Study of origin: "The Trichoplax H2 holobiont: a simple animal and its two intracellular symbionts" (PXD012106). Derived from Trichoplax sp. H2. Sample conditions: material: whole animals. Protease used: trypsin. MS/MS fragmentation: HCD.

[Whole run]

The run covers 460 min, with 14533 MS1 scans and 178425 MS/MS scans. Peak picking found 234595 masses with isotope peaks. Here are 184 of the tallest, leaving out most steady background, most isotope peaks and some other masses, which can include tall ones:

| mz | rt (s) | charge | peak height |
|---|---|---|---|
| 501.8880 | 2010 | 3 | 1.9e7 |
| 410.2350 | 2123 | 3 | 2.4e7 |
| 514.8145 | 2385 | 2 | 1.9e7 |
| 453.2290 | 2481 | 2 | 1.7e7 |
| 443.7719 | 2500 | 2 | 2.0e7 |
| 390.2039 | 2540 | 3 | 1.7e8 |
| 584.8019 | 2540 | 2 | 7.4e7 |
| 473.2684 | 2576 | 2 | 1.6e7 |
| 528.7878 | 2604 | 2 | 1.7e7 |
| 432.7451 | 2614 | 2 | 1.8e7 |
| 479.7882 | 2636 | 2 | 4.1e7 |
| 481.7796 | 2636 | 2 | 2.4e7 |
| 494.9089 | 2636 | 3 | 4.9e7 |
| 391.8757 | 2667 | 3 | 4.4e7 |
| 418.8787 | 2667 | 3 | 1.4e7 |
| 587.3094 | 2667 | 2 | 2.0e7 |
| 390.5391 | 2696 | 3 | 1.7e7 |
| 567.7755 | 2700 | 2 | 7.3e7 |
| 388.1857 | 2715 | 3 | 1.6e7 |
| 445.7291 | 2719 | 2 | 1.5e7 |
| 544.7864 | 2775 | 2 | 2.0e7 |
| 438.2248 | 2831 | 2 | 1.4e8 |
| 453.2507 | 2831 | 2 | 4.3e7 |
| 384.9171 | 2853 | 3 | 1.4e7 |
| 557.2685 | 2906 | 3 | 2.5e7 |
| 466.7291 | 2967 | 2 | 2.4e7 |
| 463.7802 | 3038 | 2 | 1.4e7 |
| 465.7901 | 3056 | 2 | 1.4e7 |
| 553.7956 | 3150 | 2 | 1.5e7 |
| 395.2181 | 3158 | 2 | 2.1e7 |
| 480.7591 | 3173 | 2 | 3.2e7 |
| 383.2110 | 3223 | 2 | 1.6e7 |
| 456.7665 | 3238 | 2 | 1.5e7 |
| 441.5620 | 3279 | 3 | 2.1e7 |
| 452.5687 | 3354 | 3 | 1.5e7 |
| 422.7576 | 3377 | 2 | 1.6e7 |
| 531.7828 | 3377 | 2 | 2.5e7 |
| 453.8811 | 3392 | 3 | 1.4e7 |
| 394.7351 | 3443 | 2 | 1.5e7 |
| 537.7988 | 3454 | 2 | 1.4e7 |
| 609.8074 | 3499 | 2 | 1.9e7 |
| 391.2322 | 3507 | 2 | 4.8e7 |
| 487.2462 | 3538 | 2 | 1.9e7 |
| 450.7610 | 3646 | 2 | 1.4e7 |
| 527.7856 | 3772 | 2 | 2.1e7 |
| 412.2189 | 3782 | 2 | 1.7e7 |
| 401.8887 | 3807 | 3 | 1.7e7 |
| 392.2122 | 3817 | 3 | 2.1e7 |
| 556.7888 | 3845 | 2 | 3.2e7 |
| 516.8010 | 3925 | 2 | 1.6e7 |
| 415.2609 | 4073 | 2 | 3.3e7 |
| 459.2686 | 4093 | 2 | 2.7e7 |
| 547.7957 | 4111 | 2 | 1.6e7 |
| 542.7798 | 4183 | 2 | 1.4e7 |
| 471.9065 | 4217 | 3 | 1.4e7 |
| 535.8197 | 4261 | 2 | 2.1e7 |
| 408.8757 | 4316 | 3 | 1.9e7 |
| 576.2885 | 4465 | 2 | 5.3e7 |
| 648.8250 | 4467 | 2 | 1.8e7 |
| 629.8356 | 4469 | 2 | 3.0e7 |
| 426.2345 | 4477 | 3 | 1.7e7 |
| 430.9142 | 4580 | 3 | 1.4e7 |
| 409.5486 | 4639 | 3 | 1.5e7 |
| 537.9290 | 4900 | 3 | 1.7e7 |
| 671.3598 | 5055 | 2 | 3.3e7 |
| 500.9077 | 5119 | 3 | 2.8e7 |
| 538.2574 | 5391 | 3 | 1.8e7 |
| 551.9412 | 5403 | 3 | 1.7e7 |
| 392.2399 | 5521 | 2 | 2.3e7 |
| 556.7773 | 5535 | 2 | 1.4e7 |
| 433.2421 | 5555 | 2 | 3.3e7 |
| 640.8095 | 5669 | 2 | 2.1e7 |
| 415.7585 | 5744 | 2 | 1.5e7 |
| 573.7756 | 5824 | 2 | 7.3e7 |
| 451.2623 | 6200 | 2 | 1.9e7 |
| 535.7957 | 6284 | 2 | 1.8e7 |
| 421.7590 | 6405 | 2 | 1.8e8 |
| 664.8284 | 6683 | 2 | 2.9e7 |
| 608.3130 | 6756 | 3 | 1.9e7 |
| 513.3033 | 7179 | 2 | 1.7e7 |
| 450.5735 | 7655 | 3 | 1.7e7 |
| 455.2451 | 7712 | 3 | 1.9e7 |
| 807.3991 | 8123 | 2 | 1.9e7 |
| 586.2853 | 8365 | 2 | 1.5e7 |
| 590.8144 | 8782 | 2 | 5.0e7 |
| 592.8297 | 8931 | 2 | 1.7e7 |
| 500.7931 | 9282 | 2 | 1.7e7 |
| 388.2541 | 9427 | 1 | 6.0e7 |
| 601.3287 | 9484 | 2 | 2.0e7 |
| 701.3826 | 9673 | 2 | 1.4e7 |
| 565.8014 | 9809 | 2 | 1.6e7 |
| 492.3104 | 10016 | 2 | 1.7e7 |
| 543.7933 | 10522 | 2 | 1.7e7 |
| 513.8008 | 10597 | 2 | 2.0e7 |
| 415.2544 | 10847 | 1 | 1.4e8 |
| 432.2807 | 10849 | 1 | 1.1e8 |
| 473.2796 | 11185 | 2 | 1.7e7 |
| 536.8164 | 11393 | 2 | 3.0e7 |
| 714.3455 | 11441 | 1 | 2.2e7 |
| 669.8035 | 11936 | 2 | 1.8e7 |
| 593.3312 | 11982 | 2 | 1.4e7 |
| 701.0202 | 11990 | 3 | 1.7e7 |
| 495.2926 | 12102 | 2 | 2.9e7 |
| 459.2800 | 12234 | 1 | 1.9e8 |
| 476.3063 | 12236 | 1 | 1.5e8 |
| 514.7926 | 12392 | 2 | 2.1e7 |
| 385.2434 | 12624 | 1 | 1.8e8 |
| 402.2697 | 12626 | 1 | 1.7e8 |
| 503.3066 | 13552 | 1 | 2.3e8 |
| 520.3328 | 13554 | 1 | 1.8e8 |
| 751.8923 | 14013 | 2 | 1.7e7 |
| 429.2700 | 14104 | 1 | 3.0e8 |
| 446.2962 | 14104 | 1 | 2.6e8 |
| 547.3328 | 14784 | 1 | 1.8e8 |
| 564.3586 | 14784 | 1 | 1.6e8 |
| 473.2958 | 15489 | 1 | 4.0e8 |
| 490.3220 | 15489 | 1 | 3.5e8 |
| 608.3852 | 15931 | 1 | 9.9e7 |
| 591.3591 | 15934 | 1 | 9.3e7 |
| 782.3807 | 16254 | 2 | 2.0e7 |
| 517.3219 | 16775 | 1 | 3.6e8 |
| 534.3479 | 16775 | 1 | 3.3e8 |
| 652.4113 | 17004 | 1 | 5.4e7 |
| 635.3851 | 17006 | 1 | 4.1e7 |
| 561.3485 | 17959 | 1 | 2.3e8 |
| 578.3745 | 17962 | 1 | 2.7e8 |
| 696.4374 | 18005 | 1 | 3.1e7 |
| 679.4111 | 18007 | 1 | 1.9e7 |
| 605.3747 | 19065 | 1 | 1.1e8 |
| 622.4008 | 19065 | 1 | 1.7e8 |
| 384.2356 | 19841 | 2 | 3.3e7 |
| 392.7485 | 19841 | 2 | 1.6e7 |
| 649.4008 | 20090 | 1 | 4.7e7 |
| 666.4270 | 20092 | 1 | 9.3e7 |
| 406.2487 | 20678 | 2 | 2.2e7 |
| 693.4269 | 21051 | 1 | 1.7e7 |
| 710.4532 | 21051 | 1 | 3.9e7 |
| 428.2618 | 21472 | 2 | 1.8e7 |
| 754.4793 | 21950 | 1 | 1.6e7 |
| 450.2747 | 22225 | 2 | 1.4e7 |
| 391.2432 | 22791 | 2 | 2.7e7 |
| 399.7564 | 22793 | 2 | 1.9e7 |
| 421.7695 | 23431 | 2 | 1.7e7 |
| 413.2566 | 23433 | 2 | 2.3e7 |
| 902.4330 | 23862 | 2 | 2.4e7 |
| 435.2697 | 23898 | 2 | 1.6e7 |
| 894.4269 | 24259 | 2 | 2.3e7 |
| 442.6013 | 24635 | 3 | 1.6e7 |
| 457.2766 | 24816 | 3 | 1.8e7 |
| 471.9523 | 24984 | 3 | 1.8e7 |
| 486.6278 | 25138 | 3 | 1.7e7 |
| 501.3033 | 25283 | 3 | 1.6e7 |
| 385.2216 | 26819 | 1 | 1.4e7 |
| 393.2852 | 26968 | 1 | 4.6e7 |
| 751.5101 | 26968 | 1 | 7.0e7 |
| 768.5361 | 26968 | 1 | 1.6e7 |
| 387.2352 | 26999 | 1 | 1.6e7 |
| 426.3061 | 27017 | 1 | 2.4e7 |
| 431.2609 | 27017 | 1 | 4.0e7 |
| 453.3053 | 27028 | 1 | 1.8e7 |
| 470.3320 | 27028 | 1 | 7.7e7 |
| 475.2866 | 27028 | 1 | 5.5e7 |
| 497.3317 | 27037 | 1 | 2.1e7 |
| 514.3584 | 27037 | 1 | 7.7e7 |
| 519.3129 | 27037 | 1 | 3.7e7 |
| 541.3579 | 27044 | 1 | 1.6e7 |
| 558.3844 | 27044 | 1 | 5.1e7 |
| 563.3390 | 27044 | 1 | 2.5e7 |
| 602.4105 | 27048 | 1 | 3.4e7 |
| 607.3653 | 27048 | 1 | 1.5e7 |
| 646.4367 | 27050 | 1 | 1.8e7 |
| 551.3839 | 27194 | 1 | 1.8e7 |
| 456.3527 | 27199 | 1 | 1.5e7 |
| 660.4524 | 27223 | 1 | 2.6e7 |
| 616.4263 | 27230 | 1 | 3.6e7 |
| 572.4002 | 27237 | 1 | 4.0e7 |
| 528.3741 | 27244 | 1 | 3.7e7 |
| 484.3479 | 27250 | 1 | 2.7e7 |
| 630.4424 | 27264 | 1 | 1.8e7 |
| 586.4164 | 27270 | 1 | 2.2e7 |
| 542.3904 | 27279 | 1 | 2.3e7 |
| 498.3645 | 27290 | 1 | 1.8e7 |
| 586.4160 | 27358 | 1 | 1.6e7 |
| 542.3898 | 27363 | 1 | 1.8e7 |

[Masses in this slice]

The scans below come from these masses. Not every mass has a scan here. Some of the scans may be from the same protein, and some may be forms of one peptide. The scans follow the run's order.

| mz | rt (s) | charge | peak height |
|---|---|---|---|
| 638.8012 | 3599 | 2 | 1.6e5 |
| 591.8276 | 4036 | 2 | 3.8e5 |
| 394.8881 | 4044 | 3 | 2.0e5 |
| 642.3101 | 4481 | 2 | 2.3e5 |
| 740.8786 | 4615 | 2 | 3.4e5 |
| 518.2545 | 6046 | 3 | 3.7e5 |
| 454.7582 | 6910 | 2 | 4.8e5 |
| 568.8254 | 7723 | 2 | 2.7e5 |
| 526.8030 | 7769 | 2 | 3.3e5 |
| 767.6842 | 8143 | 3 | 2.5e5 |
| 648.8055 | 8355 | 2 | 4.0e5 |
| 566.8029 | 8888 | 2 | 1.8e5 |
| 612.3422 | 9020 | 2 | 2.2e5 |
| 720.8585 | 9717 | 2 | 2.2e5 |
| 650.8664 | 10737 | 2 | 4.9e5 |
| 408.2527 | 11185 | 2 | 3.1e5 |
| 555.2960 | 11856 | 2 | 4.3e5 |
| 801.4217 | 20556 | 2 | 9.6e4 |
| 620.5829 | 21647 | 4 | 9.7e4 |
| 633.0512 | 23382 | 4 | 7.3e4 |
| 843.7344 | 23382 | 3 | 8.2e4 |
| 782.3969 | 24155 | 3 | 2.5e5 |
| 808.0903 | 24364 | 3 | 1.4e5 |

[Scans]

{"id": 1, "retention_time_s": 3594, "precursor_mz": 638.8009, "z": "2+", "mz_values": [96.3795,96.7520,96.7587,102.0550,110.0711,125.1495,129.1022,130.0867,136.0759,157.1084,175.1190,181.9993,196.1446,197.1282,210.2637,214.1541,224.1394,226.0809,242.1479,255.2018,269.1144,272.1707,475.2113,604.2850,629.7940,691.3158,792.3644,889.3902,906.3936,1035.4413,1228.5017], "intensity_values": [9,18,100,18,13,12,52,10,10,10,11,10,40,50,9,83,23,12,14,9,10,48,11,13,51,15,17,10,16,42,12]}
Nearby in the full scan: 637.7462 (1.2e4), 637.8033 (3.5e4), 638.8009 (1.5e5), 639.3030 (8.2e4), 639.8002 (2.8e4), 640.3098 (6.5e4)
Assignment: QLENTSSNMPR
Probability correct: 99%
Source protein: Coiled-coil domain-containing protein 12 (TRIADDRAFT_53602, B3RPN4, Trichoplax adhaerens)
Peak identities:
m/z 102.0550: imm(E)
m/z 157.1084: y1-18
m/z 175.1190: y1
m/z 214.1541: a2
m/z 224.1394: b2-18
m/z 242.1479: b2
m/z 272.1707: y2
m/z 604.2850: y5
m/z 629.7940: precursor-18(2+)
m/z 691.3158: y6
m/z 792.3644: y7
m/z 889.3902: y8-17
m/z 906.3936: y8
m/z 1035.4413: y9

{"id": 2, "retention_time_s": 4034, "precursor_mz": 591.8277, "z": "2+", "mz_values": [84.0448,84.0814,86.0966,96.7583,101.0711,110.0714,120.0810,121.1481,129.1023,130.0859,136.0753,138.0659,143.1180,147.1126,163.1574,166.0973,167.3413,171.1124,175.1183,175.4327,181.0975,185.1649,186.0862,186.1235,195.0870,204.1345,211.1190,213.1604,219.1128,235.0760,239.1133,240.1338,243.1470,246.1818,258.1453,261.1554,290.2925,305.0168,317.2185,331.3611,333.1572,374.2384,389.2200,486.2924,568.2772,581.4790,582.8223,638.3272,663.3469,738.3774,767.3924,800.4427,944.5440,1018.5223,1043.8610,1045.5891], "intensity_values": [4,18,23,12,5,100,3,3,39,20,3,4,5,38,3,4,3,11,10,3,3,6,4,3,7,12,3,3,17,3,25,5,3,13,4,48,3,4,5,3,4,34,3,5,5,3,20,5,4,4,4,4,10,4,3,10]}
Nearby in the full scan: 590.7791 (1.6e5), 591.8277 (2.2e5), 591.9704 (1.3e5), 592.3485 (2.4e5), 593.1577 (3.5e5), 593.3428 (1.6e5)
Assignment: HTETVLGQAVK
Probability correct: 99%
Source protein: Protein transport protein Sec24C (TRIADDRAFT_29202, B3S4Q3, Trichoplax adhaerens)
Peak identities:
m/z 84.0448: imm(E-18)
m/z 84.0814: imm(K-17)
m/z 86.0966: imm(L/I)
m/z 101.0711: imm(Q)
m/z 110.0714: imm(H)
m/z 129.1023: y1-18
m/z 130.0859: y1-17
m/z 143.1180: internal LG-28
m/z 147.1126: y1
m/z 171.1124: internal LG
m/z 185.1649: internal VL-28
m/z 186.0862: internal GQ
m/z 211.1190: a2
m/z 213.1604: internal VL
m/z 239.1133: b2
m/z 246.1818: y2
m/z 317.2185: y3
m/z 568.2772: b5
m/z 582.8223: precursor-18(2+)
m/z 663.3469: b6-18
m/z 738.3774: b7
m/z 944.5440: y9
m/z 1018.5223: b10-18
m/z 1045.5891: y10

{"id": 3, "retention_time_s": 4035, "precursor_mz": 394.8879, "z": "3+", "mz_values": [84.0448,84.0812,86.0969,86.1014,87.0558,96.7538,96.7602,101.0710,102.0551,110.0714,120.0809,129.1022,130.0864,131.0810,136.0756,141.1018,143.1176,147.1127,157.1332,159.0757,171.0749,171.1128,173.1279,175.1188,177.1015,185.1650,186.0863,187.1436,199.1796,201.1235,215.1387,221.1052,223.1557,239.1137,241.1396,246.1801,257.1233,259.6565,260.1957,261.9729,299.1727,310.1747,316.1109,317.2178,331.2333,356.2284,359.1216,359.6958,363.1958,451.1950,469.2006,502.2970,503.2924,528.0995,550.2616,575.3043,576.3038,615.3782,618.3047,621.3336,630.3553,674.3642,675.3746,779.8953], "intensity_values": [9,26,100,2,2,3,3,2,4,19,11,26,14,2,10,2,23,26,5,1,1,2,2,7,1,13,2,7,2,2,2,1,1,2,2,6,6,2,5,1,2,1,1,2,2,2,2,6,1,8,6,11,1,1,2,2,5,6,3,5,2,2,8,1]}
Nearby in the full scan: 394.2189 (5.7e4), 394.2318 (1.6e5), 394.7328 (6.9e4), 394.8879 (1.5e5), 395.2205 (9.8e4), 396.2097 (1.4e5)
The same neutral mass as scan 2, in a different charge state and at about the same time. Shared peaks include that scan's b2, y1, y2 and y3.
Assignment: HTETVLGQAVK
Probability correct: 99%
Source protein: Protein transport protein Sec24C (TRIADDRAFT_29202, B3S4Q3, Trichoplax adhaerens)
Peak identities:
m/z 84.0448: imm(E-18)
m/z 84.0812: imm(K-17)
m/z 86.0969: imm(L/I)
m/z 101.0710: imm(Q)
m/z 102.0551: imm(E)
m/z 110.0714: imm(H)
m/z 129.1022: y1-18
m/z 130.0864: y1-17
m/z 143.1176: internal LG-28
m/z 147.1127: y1
m/z 171.1128: internal LG
m/z 173.1279: internal TV-28
m/z 186.0863: internal GQ
m/z 201.1235: internal TV
m/z 221.1052: b2-18
m/z 239.1137: b2
m/z 246.1801: y2
m/z 257.1233: internal GQA
m/z 299.1727: internal LGQ
m/z 317.2178: y3
m/z 451.1950: b4-18
m/z 469.2006: b4
m/z 502.2970: y5
m/z 550.2616: b5-18
m/z 615.3782: y6

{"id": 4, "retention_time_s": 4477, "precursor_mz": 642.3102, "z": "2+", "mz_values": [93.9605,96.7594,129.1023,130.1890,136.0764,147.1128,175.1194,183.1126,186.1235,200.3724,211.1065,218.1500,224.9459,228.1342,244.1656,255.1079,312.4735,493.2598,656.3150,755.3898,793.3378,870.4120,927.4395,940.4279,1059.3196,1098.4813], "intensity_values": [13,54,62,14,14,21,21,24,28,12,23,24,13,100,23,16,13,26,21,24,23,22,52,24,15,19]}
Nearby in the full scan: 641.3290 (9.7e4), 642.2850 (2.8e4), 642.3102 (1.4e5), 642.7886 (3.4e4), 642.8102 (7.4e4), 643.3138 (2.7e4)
Assignment: INEGDVYGTSTK
Probability correct: 99%
Source protein: EF-hand domain-containing protein (TRIADDRAFT_54259, B3RRJ3, Trichoplax adhaerens)
Peak identities:
m/z 129.1023: y1-18
m/z 136.0764: imm(Y)
m/z 147.1128: y1
m/z 211.1065: b2-17
m/z 228.1342: b2
m/z 493.2598: y5
m/z 656.3150: y6
m/z 755.3898: y7
m/z 870.4120: y8
m/z 927.4395: y9

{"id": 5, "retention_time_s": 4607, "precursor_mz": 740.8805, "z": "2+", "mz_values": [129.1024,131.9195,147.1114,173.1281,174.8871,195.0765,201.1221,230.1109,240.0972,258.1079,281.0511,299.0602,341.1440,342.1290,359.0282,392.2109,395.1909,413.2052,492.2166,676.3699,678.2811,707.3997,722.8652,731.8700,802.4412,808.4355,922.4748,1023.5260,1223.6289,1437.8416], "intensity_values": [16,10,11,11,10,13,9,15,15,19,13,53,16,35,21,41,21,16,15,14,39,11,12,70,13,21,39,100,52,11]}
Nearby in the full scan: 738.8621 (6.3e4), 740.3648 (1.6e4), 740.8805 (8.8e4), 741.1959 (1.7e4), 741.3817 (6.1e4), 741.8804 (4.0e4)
Assignment: QETVTNTTTITGSK
Probability correct: 99%
Source protein: Sorting nexin (TRIADDRAFT_52067, B3RLN7, Trichoplax adhaerens)
Peak identities:
m/z 129.1024: y1-18
m/z 147.1114: y1
m/z 173.1281: internal TV-28
m/z 201.1221: internal TV
m/z 230.1109: a2
m/z 240.0972: b2-18
m/z 258.1079: b2
m/z 341.1440: b3-18
m/z 342.1290: b3-17
m/z 392.2109: y4
m/z 707.3997: y7
m/z 731.8700: precursor-18(2+)
m/z 808.4355: y8
m/z 922.4748: y9
m/z 1023.5260: y10
m/z 1223.6289: y12

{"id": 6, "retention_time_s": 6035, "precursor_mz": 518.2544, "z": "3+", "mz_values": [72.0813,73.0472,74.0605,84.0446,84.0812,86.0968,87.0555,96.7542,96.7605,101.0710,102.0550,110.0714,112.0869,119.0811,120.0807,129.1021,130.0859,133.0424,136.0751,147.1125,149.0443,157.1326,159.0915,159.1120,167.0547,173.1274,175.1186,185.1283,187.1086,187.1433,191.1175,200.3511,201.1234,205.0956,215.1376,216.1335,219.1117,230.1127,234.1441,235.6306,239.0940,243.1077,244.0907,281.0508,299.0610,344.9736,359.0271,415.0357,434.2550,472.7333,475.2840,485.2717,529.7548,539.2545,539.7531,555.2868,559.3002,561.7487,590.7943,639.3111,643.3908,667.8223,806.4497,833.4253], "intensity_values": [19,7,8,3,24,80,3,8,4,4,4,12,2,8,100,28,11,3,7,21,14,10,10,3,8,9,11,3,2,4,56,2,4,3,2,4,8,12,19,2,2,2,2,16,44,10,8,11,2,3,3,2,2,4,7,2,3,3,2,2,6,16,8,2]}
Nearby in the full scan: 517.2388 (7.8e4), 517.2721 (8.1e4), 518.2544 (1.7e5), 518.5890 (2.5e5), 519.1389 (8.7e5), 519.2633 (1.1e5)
Assignment: AFGSIDEDKDGAISK
Probability correct: 99%
Source protein: EF-hand domain-containing protein (TRIADDRAFT_54259, B3RRJ3, Trichoplax adhaerens)
Peak identities:
m/z 74.0605: y1(2+)
m/z 84.0446: imm(E-18)
m/z 84.0812: imm(K-17)
m/z 86.0968: imm(L/I)
m/z 102.0550: imm(E)
m/z 120.0807: imm(F)
m/z 129.1021: y1-18
m/z 130.0859: y1-17
m/z 147.1125: y1
m/z 157.1326: internal AI-28
m/z 185.1283: internal AI
m/z 191.1175: a2
m/z 201.1234: y4-17(2+)
m/z 205.0956: internal FG
m/z 216.1335: y2-18
m/z 219.1117: b2
m/z 234.1441: y2
m/z 244.0907: internal DGA
m/z 472.7333: y9-18(2+)
m/z 475.2840: y5
m/z 539.2545: y10(2+)
m/z 639.3111: y12(2+)
m/z 667.8223: y13(2+)
m/z 833.4253: y8

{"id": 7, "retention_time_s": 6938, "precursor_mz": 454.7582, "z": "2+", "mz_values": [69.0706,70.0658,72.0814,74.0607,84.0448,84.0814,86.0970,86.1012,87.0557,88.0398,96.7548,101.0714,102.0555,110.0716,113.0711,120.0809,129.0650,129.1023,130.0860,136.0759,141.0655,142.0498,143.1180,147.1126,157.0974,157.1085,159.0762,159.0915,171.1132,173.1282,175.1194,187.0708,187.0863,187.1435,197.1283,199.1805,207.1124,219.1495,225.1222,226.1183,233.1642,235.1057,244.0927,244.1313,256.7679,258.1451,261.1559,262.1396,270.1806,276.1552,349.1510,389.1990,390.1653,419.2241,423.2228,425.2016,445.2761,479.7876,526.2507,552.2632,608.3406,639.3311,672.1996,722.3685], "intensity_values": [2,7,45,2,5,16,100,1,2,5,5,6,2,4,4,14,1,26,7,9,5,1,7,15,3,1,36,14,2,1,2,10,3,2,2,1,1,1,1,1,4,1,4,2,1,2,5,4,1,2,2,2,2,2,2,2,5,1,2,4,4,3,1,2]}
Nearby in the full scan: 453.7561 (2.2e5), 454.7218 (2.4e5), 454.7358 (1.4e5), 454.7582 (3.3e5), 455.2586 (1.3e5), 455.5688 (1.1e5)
Assignment: VGIITYDK
Probability correct: 98%
Source protein: Protein transport protein Sec24C (TRIADDRAFT_29202, B3S4Q3, Trichoplax adhaerens)
Peak identities:
m/z 72.0814: imm(V)
m/z 74.0607: imm(T)
m/z 84.0814: imm(K-17)
m/z 86.0970: imm(L/I)
m/z 88.0398: imm(D)
m/z 129.1023: a2
m/z 130.0860: y1-17
m/z 136.0759: imm(Y)
m/z 143.1180: internal GI-28
m/z 147.1126: y1
m/z 157.0974: b2
m/z 171.1132: internal GI
m/z 244.1313: y2-18
m/z 262.1396: y2
m/z 270.1806: b3
m/z 425.2016: y3
m/z 526.2507: y4
m/z 639.3311: y5
Probable co-eluting peptide: DAGLEFEK/2 at m/z 454.72, with b2 187.0708, b3 244.0927, y2 276.1552, y3 423.2228, y4 552.2632, y6 722.3685

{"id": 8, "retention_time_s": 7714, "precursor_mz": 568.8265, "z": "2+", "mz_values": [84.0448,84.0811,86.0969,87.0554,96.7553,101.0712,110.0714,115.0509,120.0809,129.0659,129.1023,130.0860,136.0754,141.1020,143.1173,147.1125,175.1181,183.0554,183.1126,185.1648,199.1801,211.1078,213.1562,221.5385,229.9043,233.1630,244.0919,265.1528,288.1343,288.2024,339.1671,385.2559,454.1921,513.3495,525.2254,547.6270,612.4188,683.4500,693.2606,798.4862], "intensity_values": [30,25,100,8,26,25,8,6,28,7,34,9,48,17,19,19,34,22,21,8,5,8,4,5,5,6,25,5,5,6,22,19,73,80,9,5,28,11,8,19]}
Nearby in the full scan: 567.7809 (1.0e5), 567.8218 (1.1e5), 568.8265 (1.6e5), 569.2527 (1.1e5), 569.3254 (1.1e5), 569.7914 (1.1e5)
Assignment: [Gln->pyro-Glu]-QVQDAVPLRK
Probability correct: 99%
Source protein: Sorting nexin (TRIADDRAFT_52067, B3RLN7, Trichoplax adhaerens)
Peak identities:
m/z 84.0448: a1
m/z 84.0811: imm(K-17)
m/z 86.0969: imm(L/I)
m/z 101.0712: imm(Q)
m/z 129.1023: y1-18
m/z 130.0860: y1-17
m/z 147.1125: y1
m/z 183.1126: a2
m/z 211.1078: b2
m/z 244.0919: internal QD
m/z 339.1671: b3
m/z 454.1921: b4
m/z 513.3495: y4
m/z 525.2254: b5
m/z 612.4188: y5
m/z 683.4500: y6
m/z 798.4862: y7

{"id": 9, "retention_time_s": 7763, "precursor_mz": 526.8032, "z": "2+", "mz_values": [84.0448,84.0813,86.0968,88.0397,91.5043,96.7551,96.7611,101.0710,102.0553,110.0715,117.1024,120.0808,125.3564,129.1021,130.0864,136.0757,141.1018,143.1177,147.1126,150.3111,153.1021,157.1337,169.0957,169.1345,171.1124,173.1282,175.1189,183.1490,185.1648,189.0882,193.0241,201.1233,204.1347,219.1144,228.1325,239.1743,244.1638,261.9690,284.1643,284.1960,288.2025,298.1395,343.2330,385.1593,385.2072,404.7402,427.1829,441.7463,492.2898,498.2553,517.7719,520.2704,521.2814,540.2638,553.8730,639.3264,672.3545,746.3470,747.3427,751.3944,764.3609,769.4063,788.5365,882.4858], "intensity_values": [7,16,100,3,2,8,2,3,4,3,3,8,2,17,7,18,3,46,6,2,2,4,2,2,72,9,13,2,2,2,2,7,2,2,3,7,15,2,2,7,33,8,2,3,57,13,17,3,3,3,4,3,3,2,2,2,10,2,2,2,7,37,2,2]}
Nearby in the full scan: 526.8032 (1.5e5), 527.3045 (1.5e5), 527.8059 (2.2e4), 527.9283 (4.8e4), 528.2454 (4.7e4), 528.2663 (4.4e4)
Assignment: AVLPAEEVPK
Probability correct: 99%
Source protein: EF-hand domain-containing protein (TRIADDRAFT_54259, B3RRJ3, Trichoplax adhaerens)
Peak identities:
m/z 84.0448: imm(E-18)
m/z 84.0813: imm(K-17)
m/z 86.0968: imm(L/I)
m/z 102.0553: imm(E)
m/z 129.1021: y1-18
m/z 130.0864: y1-17
m/z 141.1018: internal PA-28
m/z 143.1177: a2
m/z 147.1126: y1
m/z 153.1021: b2-18
m/z 169.0957: internal PA
m/z 171.1124: b2
m/z 244.1638: y2
m/z 284.1960: b3
m/z 298.1395: internal PAE
m/z 343.2330: y3
m/z 385.2072: y7(2+)
m/z 427.1829: internal PAEE
m/z 441.7463: y8(2+)
m/z 672.3545: y6
m/z 751.3944: y7-18
m/z 769.4063: y7
m/z 882.4858: y8

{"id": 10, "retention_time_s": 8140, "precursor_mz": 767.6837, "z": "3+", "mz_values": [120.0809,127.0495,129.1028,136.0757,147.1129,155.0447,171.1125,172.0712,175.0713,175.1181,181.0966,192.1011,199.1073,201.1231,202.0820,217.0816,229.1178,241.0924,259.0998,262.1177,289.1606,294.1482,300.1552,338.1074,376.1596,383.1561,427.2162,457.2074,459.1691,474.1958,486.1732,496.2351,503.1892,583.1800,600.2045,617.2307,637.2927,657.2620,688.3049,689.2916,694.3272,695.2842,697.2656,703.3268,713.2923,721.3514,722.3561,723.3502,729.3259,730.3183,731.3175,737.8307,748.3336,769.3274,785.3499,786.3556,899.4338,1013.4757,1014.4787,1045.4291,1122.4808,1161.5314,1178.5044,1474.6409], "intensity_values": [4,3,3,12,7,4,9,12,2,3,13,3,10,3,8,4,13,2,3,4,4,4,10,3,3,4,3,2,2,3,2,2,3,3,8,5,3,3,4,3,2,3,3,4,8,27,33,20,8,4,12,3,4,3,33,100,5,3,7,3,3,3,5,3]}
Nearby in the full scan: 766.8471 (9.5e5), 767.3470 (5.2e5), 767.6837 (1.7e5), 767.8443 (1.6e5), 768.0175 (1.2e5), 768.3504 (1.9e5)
Assignment: DSPTIDTPPQASTNFSSHENR
Probability correct: 90%
Source protein: Sorting nexin (TRIADDRAFT_52067, B3RLN7, Trichoplax adhaerens)
Peak identities:
m/z 120.0809: imm(F)
m/z 175.0713: a2
m/z 175.1181: y1
m/z 289.1606: y2
m/z 383.1561: b4-18
m/z 427.2162: internal PTID
m/z 496.2351: b5-18
m/z 689.2916: y12(2+)
m/z 729.3259: y6
m/z 730.3183: b7
m/z 737.8307: y13(2+)
m/z 786.3556: y14(2+)
m/z 1178.5044: y10
m/z 1474.6409: y13

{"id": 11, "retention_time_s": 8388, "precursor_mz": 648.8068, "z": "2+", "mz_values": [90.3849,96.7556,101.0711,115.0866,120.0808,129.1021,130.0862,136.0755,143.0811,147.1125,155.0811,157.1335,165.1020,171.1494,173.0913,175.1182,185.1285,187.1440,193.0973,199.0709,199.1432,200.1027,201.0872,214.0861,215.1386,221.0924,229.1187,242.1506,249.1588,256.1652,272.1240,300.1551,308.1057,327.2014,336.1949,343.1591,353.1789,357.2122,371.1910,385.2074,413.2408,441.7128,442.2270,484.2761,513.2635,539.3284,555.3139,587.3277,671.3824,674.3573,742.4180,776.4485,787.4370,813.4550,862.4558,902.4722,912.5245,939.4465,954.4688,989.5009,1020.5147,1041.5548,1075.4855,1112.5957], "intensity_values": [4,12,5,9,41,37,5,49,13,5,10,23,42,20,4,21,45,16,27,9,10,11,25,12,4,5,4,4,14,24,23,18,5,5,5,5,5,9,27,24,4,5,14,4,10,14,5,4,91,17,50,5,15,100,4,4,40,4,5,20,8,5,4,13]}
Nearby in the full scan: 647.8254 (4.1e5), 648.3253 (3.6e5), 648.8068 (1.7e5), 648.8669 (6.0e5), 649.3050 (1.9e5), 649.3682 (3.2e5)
Assignment: FC[Carbamidomethyl]SDLSANLNR
Probability correct: 90%
Source protein: Protein transport protein Sec24C (TRIADDRAFT_29202, B3S4Q3, Trichoplax adhaerens)
Peak identities:
m/z 120.0808: imm(F)
m/z 175.1182: y1
m/z 308.1057: b2
m/z 587.3277: y5
m/z 674.3573: y6
m/z 787.4370: y7
m/z 902.4722: y8
m/z 989.5009: y9
Probable co-eluting peptide: IAAEVAAPISQAR/2 at m/z 648.87, with b2 185.1285, b3 256.1652, b4 385.2074, b5 484.2761, b6 555.3139, y6 671.3824, y7 742.4180, y8 813.4550, y9 912.5245

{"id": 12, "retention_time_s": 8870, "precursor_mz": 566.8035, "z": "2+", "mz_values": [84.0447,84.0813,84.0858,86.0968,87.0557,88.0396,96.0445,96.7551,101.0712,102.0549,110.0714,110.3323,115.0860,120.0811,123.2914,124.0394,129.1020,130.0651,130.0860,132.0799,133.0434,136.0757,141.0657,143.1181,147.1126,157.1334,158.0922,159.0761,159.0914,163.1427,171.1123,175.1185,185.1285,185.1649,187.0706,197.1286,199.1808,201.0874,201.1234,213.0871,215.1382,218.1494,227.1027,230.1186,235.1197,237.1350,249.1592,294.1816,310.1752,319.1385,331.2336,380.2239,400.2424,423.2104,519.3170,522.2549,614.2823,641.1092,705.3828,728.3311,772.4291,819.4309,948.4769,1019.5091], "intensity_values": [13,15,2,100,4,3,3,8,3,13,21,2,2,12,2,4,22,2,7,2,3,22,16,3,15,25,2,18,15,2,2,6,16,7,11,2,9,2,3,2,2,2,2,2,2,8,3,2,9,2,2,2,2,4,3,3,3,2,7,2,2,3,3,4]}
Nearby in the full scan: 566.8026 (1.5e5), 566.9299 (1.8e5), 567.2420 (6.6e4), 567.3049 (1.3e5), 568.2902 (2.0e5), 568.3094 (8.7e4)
Assignment: IAENWSTLAK
Probability correct: 99%
Source protein: EF-hand domain-containing protein (TRIADDRAFT_54259, B3RRJ3, Trichoplax adhaerens)
Peak identities:
m/z 84.0447: imm(E-18)
m/z 84.0813: imm(K-17)
m/z 86.0968: imm(L/I)
m/z 87.0557: imm(N)
m/z 102.0549: imm(E)
m/z 129.1020: y1-18
m/z 130.0860: y1-17
m/z 147.1126: y1
m/z 157.1334: a2
m/z 159.0914: imm(W)
m/z 185.1285: b2
m/z 197.1286: internal TL-18
m/z 201.0874: internal AE
m/z 201.1234: y2-17
m/z 215.1382: internal TL
m/z 218.1494: y2
m/z 331.2336: y3
m/z 519.3170: y5
m/z 614.2823: b5
m/z 705.3828: y6
m/z 819.4309: y7
m/z 948.4769: y8
m/z 1019.5091: y9

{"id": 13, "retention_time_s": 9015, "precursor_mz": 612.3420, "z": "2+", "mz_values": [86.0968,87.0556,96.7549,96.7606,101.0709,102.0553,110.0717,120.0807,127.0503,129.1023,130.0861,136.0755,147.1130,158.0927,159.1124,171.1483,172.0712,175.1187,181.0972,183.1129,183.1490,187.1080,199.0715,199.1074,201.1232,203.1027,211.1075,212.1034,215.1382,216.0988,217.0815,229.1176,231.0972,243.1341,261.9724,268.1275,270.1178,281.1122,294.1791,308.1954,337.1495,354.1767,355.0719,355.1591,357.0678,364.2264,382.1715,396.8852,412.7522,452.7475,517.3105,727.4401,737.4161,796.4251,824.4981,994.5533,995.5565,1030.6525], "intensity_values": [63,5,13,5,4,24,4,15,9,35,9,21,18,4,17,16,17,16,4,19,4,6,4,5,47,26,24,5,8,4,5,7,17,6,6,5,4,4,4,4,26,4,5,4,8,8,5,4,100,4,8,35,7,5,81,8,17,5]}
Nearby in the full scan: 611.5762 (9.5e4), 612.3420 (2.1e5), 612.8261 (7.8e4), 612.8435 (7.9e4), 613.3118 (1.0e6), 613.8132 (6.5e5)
Assignment: EVGNPPIGLTAR
Probability correct: 75%
Source protein: EF-hand domain-containing protein (TRIADDRAFT_54259, B3RRJ3, Trichoplax adhaerens), if the peptide is right
Peak identities:
m/z 86.0968: imm(L/I)
m/z 87.0556: imm(N)
m/z 102.0553: a1
m/z 158.0927: y1-17
m/z 172.0712: internal GN
m/z 175.1187: y1
m/z 201.1232: a2
m/z 211.1075: b2-18
m/z 212.1034: internal NP
m/z 215.1382: internal LT
m/z 229.1176: b2
m/z 268.1275: b3-18
m/z 308.1954: internal PPI
m/z 364.2264: y7(2+)
m/z 382.1715: b4-18
m/z 412.7522: y8(2+)
m/z 517.3105: y5
m/z 727.4401: y7
m/z 824.4981: y8
m/z 995.5565: y10

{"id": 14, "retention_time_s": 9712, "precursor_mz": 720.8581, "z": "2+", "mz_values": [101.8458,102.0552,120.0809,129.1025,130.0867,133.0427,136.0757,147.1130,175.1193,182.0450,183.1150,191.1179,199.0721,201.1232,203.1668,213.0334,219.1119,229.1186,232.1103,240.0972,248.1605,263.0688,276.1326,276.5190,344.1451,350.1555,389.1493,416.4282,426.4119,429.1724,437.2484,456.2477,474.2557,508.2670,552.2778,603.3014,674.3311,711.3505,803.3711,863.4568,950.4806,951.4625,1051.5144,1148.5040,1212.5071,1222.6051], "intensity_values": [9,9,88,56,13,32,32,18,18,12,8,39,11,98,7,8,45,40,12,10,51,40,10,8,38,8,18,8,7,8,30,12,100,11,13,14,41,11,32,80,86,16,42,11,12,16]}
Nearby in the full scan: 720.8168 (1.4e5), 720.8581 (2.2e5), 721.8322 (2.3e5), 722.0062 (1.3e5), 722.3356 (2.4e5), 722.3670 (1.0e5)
Assignment: FAGNTSPTLDYVR
Probability correct: 99%
Source protein: EF-hand domain-containing protein (TRIADDRAFT_54259, B3RRJ3, Trichoplax adhaerens)
Peak identities:
m/z 120.0809: imm(F)
m/z 136.0757: imm(Y)
m/z 175.1193: y1
m/z 191.1179: a2
m/z 219.1119: b2
m/z 276.1326: b3
m/z 437.2484: y3
m/z 552.2778: y4
m/z 603.3014: y11-17(2+)
m/z 863.4568: y7
m/z 950.4806: y8
m/z 1222.6051: y11
Probable co-eluting peptide: DLDM[Oxidation]FEAEPETK/2 at m/z 720.81, with y1 147.1130, b2 229.1186, y2 248.1605, b3 344.1451, y4 474.2557, y6 674.3311, y7 803.3711, y10 1212.5071

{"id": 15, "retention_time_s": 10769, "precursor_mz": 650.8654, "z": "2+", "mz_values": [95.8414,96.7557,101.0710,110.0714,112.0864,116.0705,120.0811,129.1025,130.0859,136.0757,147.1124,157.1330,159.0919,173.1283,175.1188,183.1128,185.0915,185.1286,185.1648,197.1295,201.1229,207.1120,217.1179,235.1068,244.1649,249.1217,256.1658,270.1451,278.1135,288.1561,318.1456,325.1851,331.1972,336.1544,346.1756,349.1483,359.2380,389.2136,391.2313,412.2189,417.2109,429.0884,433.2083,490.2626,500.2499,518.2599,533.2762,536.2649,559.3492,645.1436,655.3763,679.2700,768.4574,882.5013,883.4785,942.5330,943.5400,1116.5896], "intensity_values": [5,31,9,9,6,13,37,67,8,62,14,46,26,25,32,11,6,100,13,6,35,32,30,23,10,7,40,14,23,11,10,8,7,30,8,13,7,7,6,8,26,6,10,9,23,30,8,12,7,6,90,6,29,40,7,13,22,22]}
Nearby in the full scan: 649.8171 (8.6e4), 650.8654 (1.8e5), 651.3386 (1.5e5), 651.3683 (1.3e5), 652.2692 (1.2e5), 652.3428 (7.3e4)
Assignment: IAAYNLPLNSPK
Probability correct: 99%
Source protein: Protein transport protein Sec24C (TRIADDRAFT_29202, B3S4Q3, Trichoplax adhaerens)
Peak identities:
m/z 129.1025: y1-18
m/z 130.0859: y1-17
m/z 136.0757: imm(Y)
m/z 147.1124: y1
m/z 157.1330: a2
m/z 185.1286: b2
m/z 244.1649: y2
m/z 256.1658: b3
m/z 325.1851: internal NLP
m/z 331.1972: y3
m/z 349.1483: internal AYN
m/z 412.2189: internal PLNS
m/z 533.2762: b5
m/z 655.3763: y6
m/z 768.4574: y7
m/z 882.5013: y8
m/z 1116.5896: y10

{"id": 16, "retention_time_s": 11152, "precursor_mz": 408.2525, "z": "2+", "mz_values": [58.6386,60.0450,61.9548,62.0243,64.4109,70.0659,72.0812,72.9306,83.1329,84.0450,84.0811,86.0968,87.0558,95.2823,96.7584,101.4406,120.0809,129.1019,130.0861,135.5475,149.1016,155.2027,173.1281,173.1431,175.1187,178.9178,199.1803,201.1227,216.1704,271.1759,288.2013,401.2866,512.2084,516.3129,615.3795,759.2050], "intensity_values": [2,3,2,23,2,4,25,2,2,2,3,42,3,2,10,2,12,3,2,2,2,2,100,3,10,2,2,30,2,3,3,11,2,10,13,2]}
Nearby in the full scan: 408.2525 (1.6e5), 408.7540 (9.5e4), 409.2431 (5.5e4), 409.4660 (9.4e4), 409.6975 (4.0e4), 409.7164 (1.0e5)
Assignment: SIVDIIR
Probability correct: 99%
Source protein: Coiled-coil domain-containing protein 12 (TRIADDRAFT_53602, B3RPN4, Trichoplax adhaerens)
Peak identities:
m/z 60.0450: a1
m/z 72.0812: imm(V)
m/z 86.0968: imm(L/I)
m/z 173.1281: a2
m/z 175.1187: y1
m/z 201.1227: b2
m/z 271.1759: y2-17
m/z 288.2013: y2
m/z 401.2866: y3
m/z 516.3129: y4
m/z 615.3795: y5

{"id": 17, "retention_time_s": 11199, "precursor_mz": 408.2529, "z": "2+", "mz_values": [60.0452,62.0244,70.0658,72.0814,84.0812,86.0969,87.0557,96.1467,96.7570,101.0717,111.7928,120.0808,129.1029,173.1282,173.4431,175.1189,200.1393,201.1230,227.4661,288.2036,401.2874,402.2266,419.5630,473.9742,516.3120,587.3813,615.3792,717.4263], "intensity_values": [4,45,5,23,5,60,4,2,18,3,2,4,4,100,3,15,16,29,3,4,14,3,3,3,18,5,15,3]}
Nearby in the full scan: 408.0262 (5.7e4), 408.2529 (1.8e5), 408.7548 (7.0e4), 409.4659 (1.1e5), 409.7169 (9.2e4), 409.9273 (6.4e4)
Same precursor as scan 16. The peaks in common include that scan's b2, y1, y2, y3, y4 and y5.
Assignment: SIVDIIR
Probability correct: 99%
Source protein: Coiled-coil domain-containing protein 12 (TRIADDRAFT_53602, B3RPN4, Trichoplax adhaerens)
Peak identities:
m/z 60.0452: a1
m/z 72.0814: imm(V)
m/z 86.0969: imm(L/I)
m/z 173.1282: a2
m/z 175.1189: y1
m/z 201.1230: b2
m/z 288.2036: y2
m/z 401.2874: y3
m/z 516.3120: y4
m/z 615.3792: y5

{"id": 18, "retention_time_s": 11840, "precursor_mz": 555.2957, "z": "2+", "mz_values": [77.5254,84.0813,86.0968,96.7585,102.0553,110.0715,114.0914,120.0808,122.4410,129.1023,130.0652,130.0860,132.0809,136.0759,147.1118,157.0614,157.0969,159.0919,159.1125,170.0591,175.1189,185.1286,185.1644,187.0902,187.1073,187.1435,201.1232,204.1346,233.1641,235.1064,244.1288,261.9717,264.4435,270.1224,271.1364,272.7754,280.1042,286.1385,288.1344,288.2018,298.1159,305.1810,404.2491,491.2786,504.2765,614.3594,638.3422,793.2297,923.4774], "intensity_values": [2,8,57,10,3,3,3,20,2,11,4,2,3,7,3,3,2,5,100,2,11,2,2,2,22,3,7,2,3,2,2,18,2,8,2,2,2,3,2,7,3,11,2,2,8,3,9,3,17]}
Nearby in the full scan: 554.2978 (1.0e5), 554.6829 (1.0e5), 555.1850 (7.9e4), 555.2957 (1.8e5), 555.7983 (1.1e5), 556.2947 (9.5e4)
Assignment: SVGDIFSVTGK
Probability correct: 99%
Source protein: Sorting nexin (TRIADDRAFT_52067, B3RLN7, Trichoplax adhaerens)
Peak identities:
m/z 84.0813: imm(K-17)
m/z 86.0968: imm(L/I)
m/z 120.0808: imm(F)
m/z 129.1023: y1-18
m/z 130.0860: y1-17
m/z 147.1118: y1
m/z 157.0969: internal VG
m/z 159.1125: a2
m/z 187.1073: b2
m/z 201.1232: internal VT
m/z 204.1346: y2
m/z 235.1064: internal FS
m/z 244.1288: b3
m/z 286.1385: internal GDI
m/z 305.1810: y3
m/z 404.2491: y4
m/z 491.2786: y5
m/z 638.3422: y6
m/z 923.4774: y9

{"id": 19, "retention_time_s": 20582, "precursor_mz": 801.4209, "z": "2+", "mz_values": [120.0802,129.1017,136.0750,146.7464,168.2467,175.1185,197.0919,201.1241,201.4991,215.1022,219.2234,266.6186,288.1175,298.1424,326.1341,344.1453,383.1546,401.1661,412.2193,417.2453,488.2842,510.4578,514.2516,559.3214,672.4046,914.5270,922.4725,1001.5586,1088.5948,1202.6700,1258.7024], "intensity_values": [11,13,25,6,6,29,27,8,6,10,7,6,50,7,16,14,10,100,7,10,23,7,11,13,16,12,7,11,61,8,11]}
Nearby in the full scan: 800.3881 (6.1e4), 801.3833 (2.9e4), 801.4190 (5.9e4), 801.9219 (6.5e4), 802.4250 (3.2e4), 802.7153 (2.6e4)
Assignment: [Acetyl]-ATEGISSLELAALER
Probability correct: 99%
Source protein: Coiled-coil domain-containing protein 12 (TRIADDRAFT_53602, B3RPN4, Trichoplax adhaerens)
Peak identities:
m/z 175.1185: y1
m/z 197.0919: b2-18
m/z 201.1241: internal IS
m/z 215.1022: b2
m/z 288.1175: internal TEG
m/z 326.1341: b3-18
m/z 344.1453: b3
m/z 383.1546: b4-18
m/z 401.1661: b4
m/z 417.2453: y3
m/z 488.2842: y4
m/z 514.2516: b5
m/z 559.3214: y5
m/z 672.4046: y6
m/z 914.5270: y8
m/z 1001.5586: y9
m/z 1088.5948: y10
m/z 1258.7024: y12

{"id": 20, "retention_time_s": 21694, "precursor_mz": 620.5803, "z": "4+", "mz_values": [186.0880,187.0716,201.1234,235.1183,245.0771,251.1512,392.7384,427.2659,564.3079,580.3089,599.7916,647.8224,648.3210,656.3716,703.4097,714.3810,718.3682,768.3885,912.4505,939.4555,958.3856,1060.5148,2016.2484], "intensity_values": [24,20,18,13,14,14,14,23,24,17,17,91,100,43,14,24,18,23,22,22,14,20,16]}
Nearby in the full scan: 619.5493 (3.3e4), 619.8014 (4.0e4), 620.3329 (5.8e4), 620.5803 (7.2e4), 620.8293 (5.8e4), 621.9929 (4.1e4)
Assignment: not identified

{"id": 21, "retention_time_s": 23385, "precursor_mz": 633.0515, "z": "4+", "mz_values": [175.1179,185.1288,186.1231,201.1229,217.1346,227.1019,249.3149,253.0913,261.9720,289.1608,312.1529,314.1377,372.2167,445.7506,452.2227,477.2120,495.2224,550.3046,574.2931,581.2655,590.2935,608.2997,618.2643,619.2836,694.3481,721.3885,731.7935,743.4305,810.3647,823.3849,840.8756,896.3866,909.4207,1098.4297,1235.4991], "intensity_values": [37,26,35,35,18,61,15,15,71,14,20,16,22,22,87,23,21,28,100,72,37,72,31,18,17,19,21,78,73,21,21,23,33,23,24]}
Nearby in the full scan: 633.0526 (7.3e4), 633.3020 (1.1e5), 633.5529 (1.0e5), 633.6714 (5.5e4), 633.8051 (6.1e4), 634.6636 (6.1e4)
Assignment: ELHDILQALNFHC[Carbamidomethyl]DEIEYNR
Probability correct: 99%
Source protein: EF-hand domain-containing protein (TRIADDRAFT_54259, B3RRJ3, Trichoplax adhaerens)
Peak identities:
m/z 175.1179: y1
m/z 185.1288: internal AL
m/z 253.0913: internal HD
m/z 289.1608: y2
m/z 452.2227: y3
m/z 477.2120: b4-18
m/z 495.2224: b4
m/z 581.2655: y4
m/z 590.2935: b5-18
m/z 608.2997: b5
m/z 618.2643: y9(2+)
m/z 694.3481: y5
m/z 721.3885: b6
m/z 823.3849: y6
m/z 840.8756: y13(2+)
m/z 896.3866: y14-17(2+)
m/z 909.4207: b15-18(2+)
m/z 1235.4991: y9

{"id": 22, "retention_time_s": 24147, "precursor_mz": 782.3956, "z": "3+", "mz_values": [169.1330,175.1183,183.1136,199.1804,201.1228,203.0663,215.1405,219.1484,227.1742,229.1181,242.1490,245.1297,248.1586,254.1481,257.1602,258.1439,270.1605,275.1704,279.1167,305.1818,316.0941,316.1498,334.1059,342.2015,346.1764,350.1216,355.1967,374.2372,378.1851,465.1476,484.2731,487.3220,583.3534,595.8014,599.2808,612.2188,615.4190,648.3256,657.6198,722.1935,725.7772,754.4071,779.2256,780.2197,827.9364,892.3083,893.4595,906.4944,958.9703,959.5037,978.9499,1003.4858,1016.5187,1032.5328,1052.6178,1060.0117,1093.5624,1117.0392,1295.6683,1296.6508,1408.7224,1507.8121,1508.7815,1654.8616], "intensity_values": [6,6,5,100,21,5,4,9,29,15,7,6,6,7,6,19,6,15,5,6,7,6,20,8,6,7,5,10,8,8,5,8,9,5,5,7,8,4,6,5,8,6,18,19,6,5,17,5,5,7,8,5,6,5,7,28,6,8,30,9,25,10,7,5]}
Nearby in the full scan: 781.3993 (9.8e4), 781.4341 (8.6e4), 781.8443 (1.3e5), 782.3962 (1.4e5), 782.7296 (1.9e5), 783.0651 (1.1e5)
Assignment: LLDSMMFVLSDSEFDKLVQK
Probability correct: 99%
Source protein: EF-hand domain-containing protein (TRIADDRAFT_54259, B3RRJ3, Trichoplax adhaerens)
Peak identities:
m/z 183.1136: internal LS-18
m/z 199.1804: a2
m/z 201.1228: internal LS
m/z 203.0663: internal DS
m/z 227.1742: b2
m/z 229.1181: internal LD
m/z 257.1602: y2-18
m/z 258.1439: y2-17
m/z 275.1704: y2
m/z 279.1167: internal MF
m/z 316.0941: internal DSM-18
m/z 316.1498: internal LDS
m/z 334.1059: internal DSM
m/z 342.2015: b3
m/z 350.1216: internal SMM
m/z 374.2372: y3
m/z 378.1851: internal MFV
m/z 465.1476: internal DSMM
m/z 487.3220: y4
m/z 595.8014: y10-18(2+)
m/z 615.4190: y5
m/z 648.3256: y11(2+)
m/z 754.4071: y13(2+)
m/z 827.9364: y14(2+)
m/z 893.4595: y15(2+)
m/z 958.9703: y16(2+)
m/z 1032.5328: b9-18
m/z 1060.0117: y18(2+)
m/z 1295.6683: y11
m/z 1408.7224: y12
m/z 1507.8121: y13
m/z 1654.8616: y14

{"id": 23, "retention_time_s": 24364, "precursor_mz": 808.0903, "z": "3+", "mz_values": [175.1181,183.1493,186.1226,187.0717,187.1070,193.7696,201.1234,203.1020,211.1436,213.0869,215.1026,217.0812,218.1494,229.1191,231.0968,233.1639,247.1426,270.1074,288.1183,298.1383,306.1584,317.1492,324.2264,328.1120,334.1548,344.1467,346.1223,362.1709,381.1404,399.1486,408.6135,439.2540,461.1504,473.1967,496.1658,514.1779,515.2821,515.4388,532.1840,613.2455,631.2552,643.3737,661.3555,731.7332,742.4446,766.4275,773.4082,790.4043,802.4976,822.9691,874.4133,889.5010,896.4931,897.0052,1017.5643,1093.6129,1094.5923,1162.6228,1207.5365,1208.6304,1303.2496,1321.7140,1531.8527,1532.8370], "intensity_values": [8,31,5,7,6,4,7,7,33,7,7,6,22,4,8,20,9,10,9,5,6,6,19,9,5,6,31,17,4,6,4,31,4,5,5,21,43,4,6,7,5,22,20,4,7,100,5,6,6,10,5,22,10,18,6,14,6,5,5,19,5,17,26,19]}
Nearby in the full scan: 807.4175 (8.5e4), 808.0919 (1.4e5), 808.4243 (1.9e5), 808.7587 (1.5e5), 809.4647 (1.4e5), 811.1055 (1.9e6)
Assignment: ADTEDVFIPLLDGFFVKPAEAK
Probability correct: 99%
Source protein: Protein transport protein Sec24C (TRIADDRAFT_29202, B3S4Q3, Trichoplax adhaerens)
Peak identities:
m/z 183.1493: internal IP-28
m/z 187.0717: b2
m/z 187.1070: internal DV-28
m/z 201.1234: y2-17
m/z 203.1020: internal TE-28
m/z 211.1436: internal IP
m/z 213.0869: internal TE-18
m/z 215.1026: internal DV
m/z 217.0812: internal DT
m/z 218.1494: y2
m/z 229.1191: internal LD
m/z 231.0968: internal TE
m/z 247.1426: internal VF
m/z 270.1074: b3-18
m/z 288.1183: b3
m/z 298.1383: internal PAE
m/z 324.2264: internal IPL
m/z 328.1120: internal DTE-18
m/z 344.1467: internal EDV
m/z 346.1223: internal DTE
m/z 362.1709: internal DVF
m/z 399.1486: b4-18
m/z 439.2540: internal PLLD
m/z 461.1504: internal DTED
m/z 514.1779: b5-18
m/z 515.2821: y5
m/z 532.1840: b5
m/z 613.2455: b6-18
m/z 631.2552: b6
m/z 643.3737: y6
m/z 661.3555: y12(2+)
m/z 742.4446: y7
m/z 766.4275: y14(2+)
m/z 822.9691: y15(2+)
m/z 889.5010: y8
m/z 896.4931: y16(2+)
m/z 1093.6129: y10
m/z 1208.6304: y11
m/z 1321.7140: y12
m/z 1531.8527: y14

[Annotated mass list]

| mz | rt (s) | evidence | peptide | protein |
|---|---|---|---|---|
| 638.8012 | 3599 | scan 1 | QLENTSSNMPR | Coiled-coil domain-containing protein 12 (B3RPN4) |
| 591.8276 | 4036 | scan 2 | HTETVLGQAVK | Protein transport protein Sec24C (B3S4Q3) |
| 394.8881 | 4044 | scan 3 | HTETVLGQAVK | Protein transport protein Sec24C (B3S4Q3) |
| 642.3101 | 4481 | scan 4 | INEGDVYGTSTK | EF-hand domain-containing protein (B3RRJ3) |
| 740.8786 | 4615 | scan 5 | QETVTNTTTITGSK | Sorting nexin (B3RLN7) |
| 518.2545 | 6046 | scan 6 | AFGSIDEDKDGAISK | EF-hand domain-containing protein (B3RRJ3) |
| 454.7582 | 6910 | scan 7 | VGIITYDK | Protein transport protein Sec24C (B3S4Q3) |
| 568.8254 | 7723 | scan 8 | [Gln->pyro-Glu]-QVQDAVPLRK | Sorting nexin (B3RLN7) |
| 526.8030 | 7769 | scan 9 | AVLPAEEVPK | EF-hand domain-containing protein (B3RRJ3) |
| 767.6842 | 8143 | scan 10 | DSPTIDTPPQASTNFSSHENR | Sorting nexin (B3RLN7) |
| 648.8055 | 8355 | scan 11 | FC[Carbamidomethyl]SDLSANLNR | Protein transport protein Sec24C (B3S4Q3) |
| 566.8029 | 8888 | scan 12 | IAENWSTLAK | EF-hand domain-containing protein (B3RRJ3) |
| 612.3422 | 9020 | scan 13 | EVGNPPIGLTAR (uncertain) | EF-hand domain-containing protein (B3RRJ3), if the peptide is right |
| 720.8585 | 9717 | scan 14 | FAGNTSPTLDYVR | EF-hand domain-containing protein (B3RRJ3) |
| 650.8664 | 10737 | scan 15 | IAAYNLPLNSPK | Protein transport protein Sec24C (B3S4Q3) |
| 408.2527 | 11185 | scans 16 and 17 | SIVDIIR | Coiled-coil domain-containing protein 12 (B3RPN4) |
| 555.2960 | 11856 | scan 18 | SVGDIFSVTGK | Sorting nexin (B3RLN7) |
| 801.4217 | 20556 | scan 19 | [Acetyl]-ATEGISSLELAALER | Coiled-coil domain-containing protein 12 (B3RPN4) |
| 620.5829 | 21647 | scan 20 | unknown | - |
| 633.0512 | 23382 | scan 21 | ELHDILQALNFHC[Carbamidomethyl]DEIEYNR | EF-hand domain-containing protein (B3RRJ3) |
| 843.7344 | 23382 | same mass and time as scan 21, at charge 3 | ELHDILQALNFHC[Carbamidomethyl]DEIEYNR | EF-hand domain-containing protein (B3RRJ3) |
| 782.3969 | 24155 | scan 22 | LLDSMMFVLSDSEFDKLVQK | EF-hand domain-containing protein (B3RRJ3) |
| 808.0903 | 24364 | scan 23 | ADTEDVFIPLLDGFFVKPAEAK | Protein transport protein Sec24C (B3S4Q3) |

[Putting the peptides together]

- Scans 1, 16, 17 and 19: 3 peptides of Coiled-coil domain-containing protein 12 (TRIADDRAFT_53602, B3RPN4, Trichoplax adhaerens). These scans cover residues 2-16, 42-52 and 130-136 of its 162 residues.
- Scans 2, 3, 7, 11, 15 and 23: 5 peptides of Protein transport protein Sec24C (TRIADDRAFT_29202, B3S4Q3, Trichoplax adhaerens). These scans cover residues 459-466, 486-507, 526-536, 647-657 and 772-783 of its 1011 residues.
- Scans 4, 6, 9, 12, 14, 21 and 22: 7 peptides of EF-hand domain-containing protein (TRIADDRAFT_54259, B3RRJ3, Trichoplax adhaerens). These scans cover residues 238-250, 537-561, 608-619, 805-824, 1036-1055 and 1548-1557 of its 1646 residues. Scan 13 may belong here too.
- Scans 5, 8, 10 and 18: 4 peptides of Sorting nexin (TRIADDRAFT_52067, B3RLN7, Trichoplax adhaerens). These scans cover residues 102-115, 394-404, 410-419 and 526-546 of its 584 residues.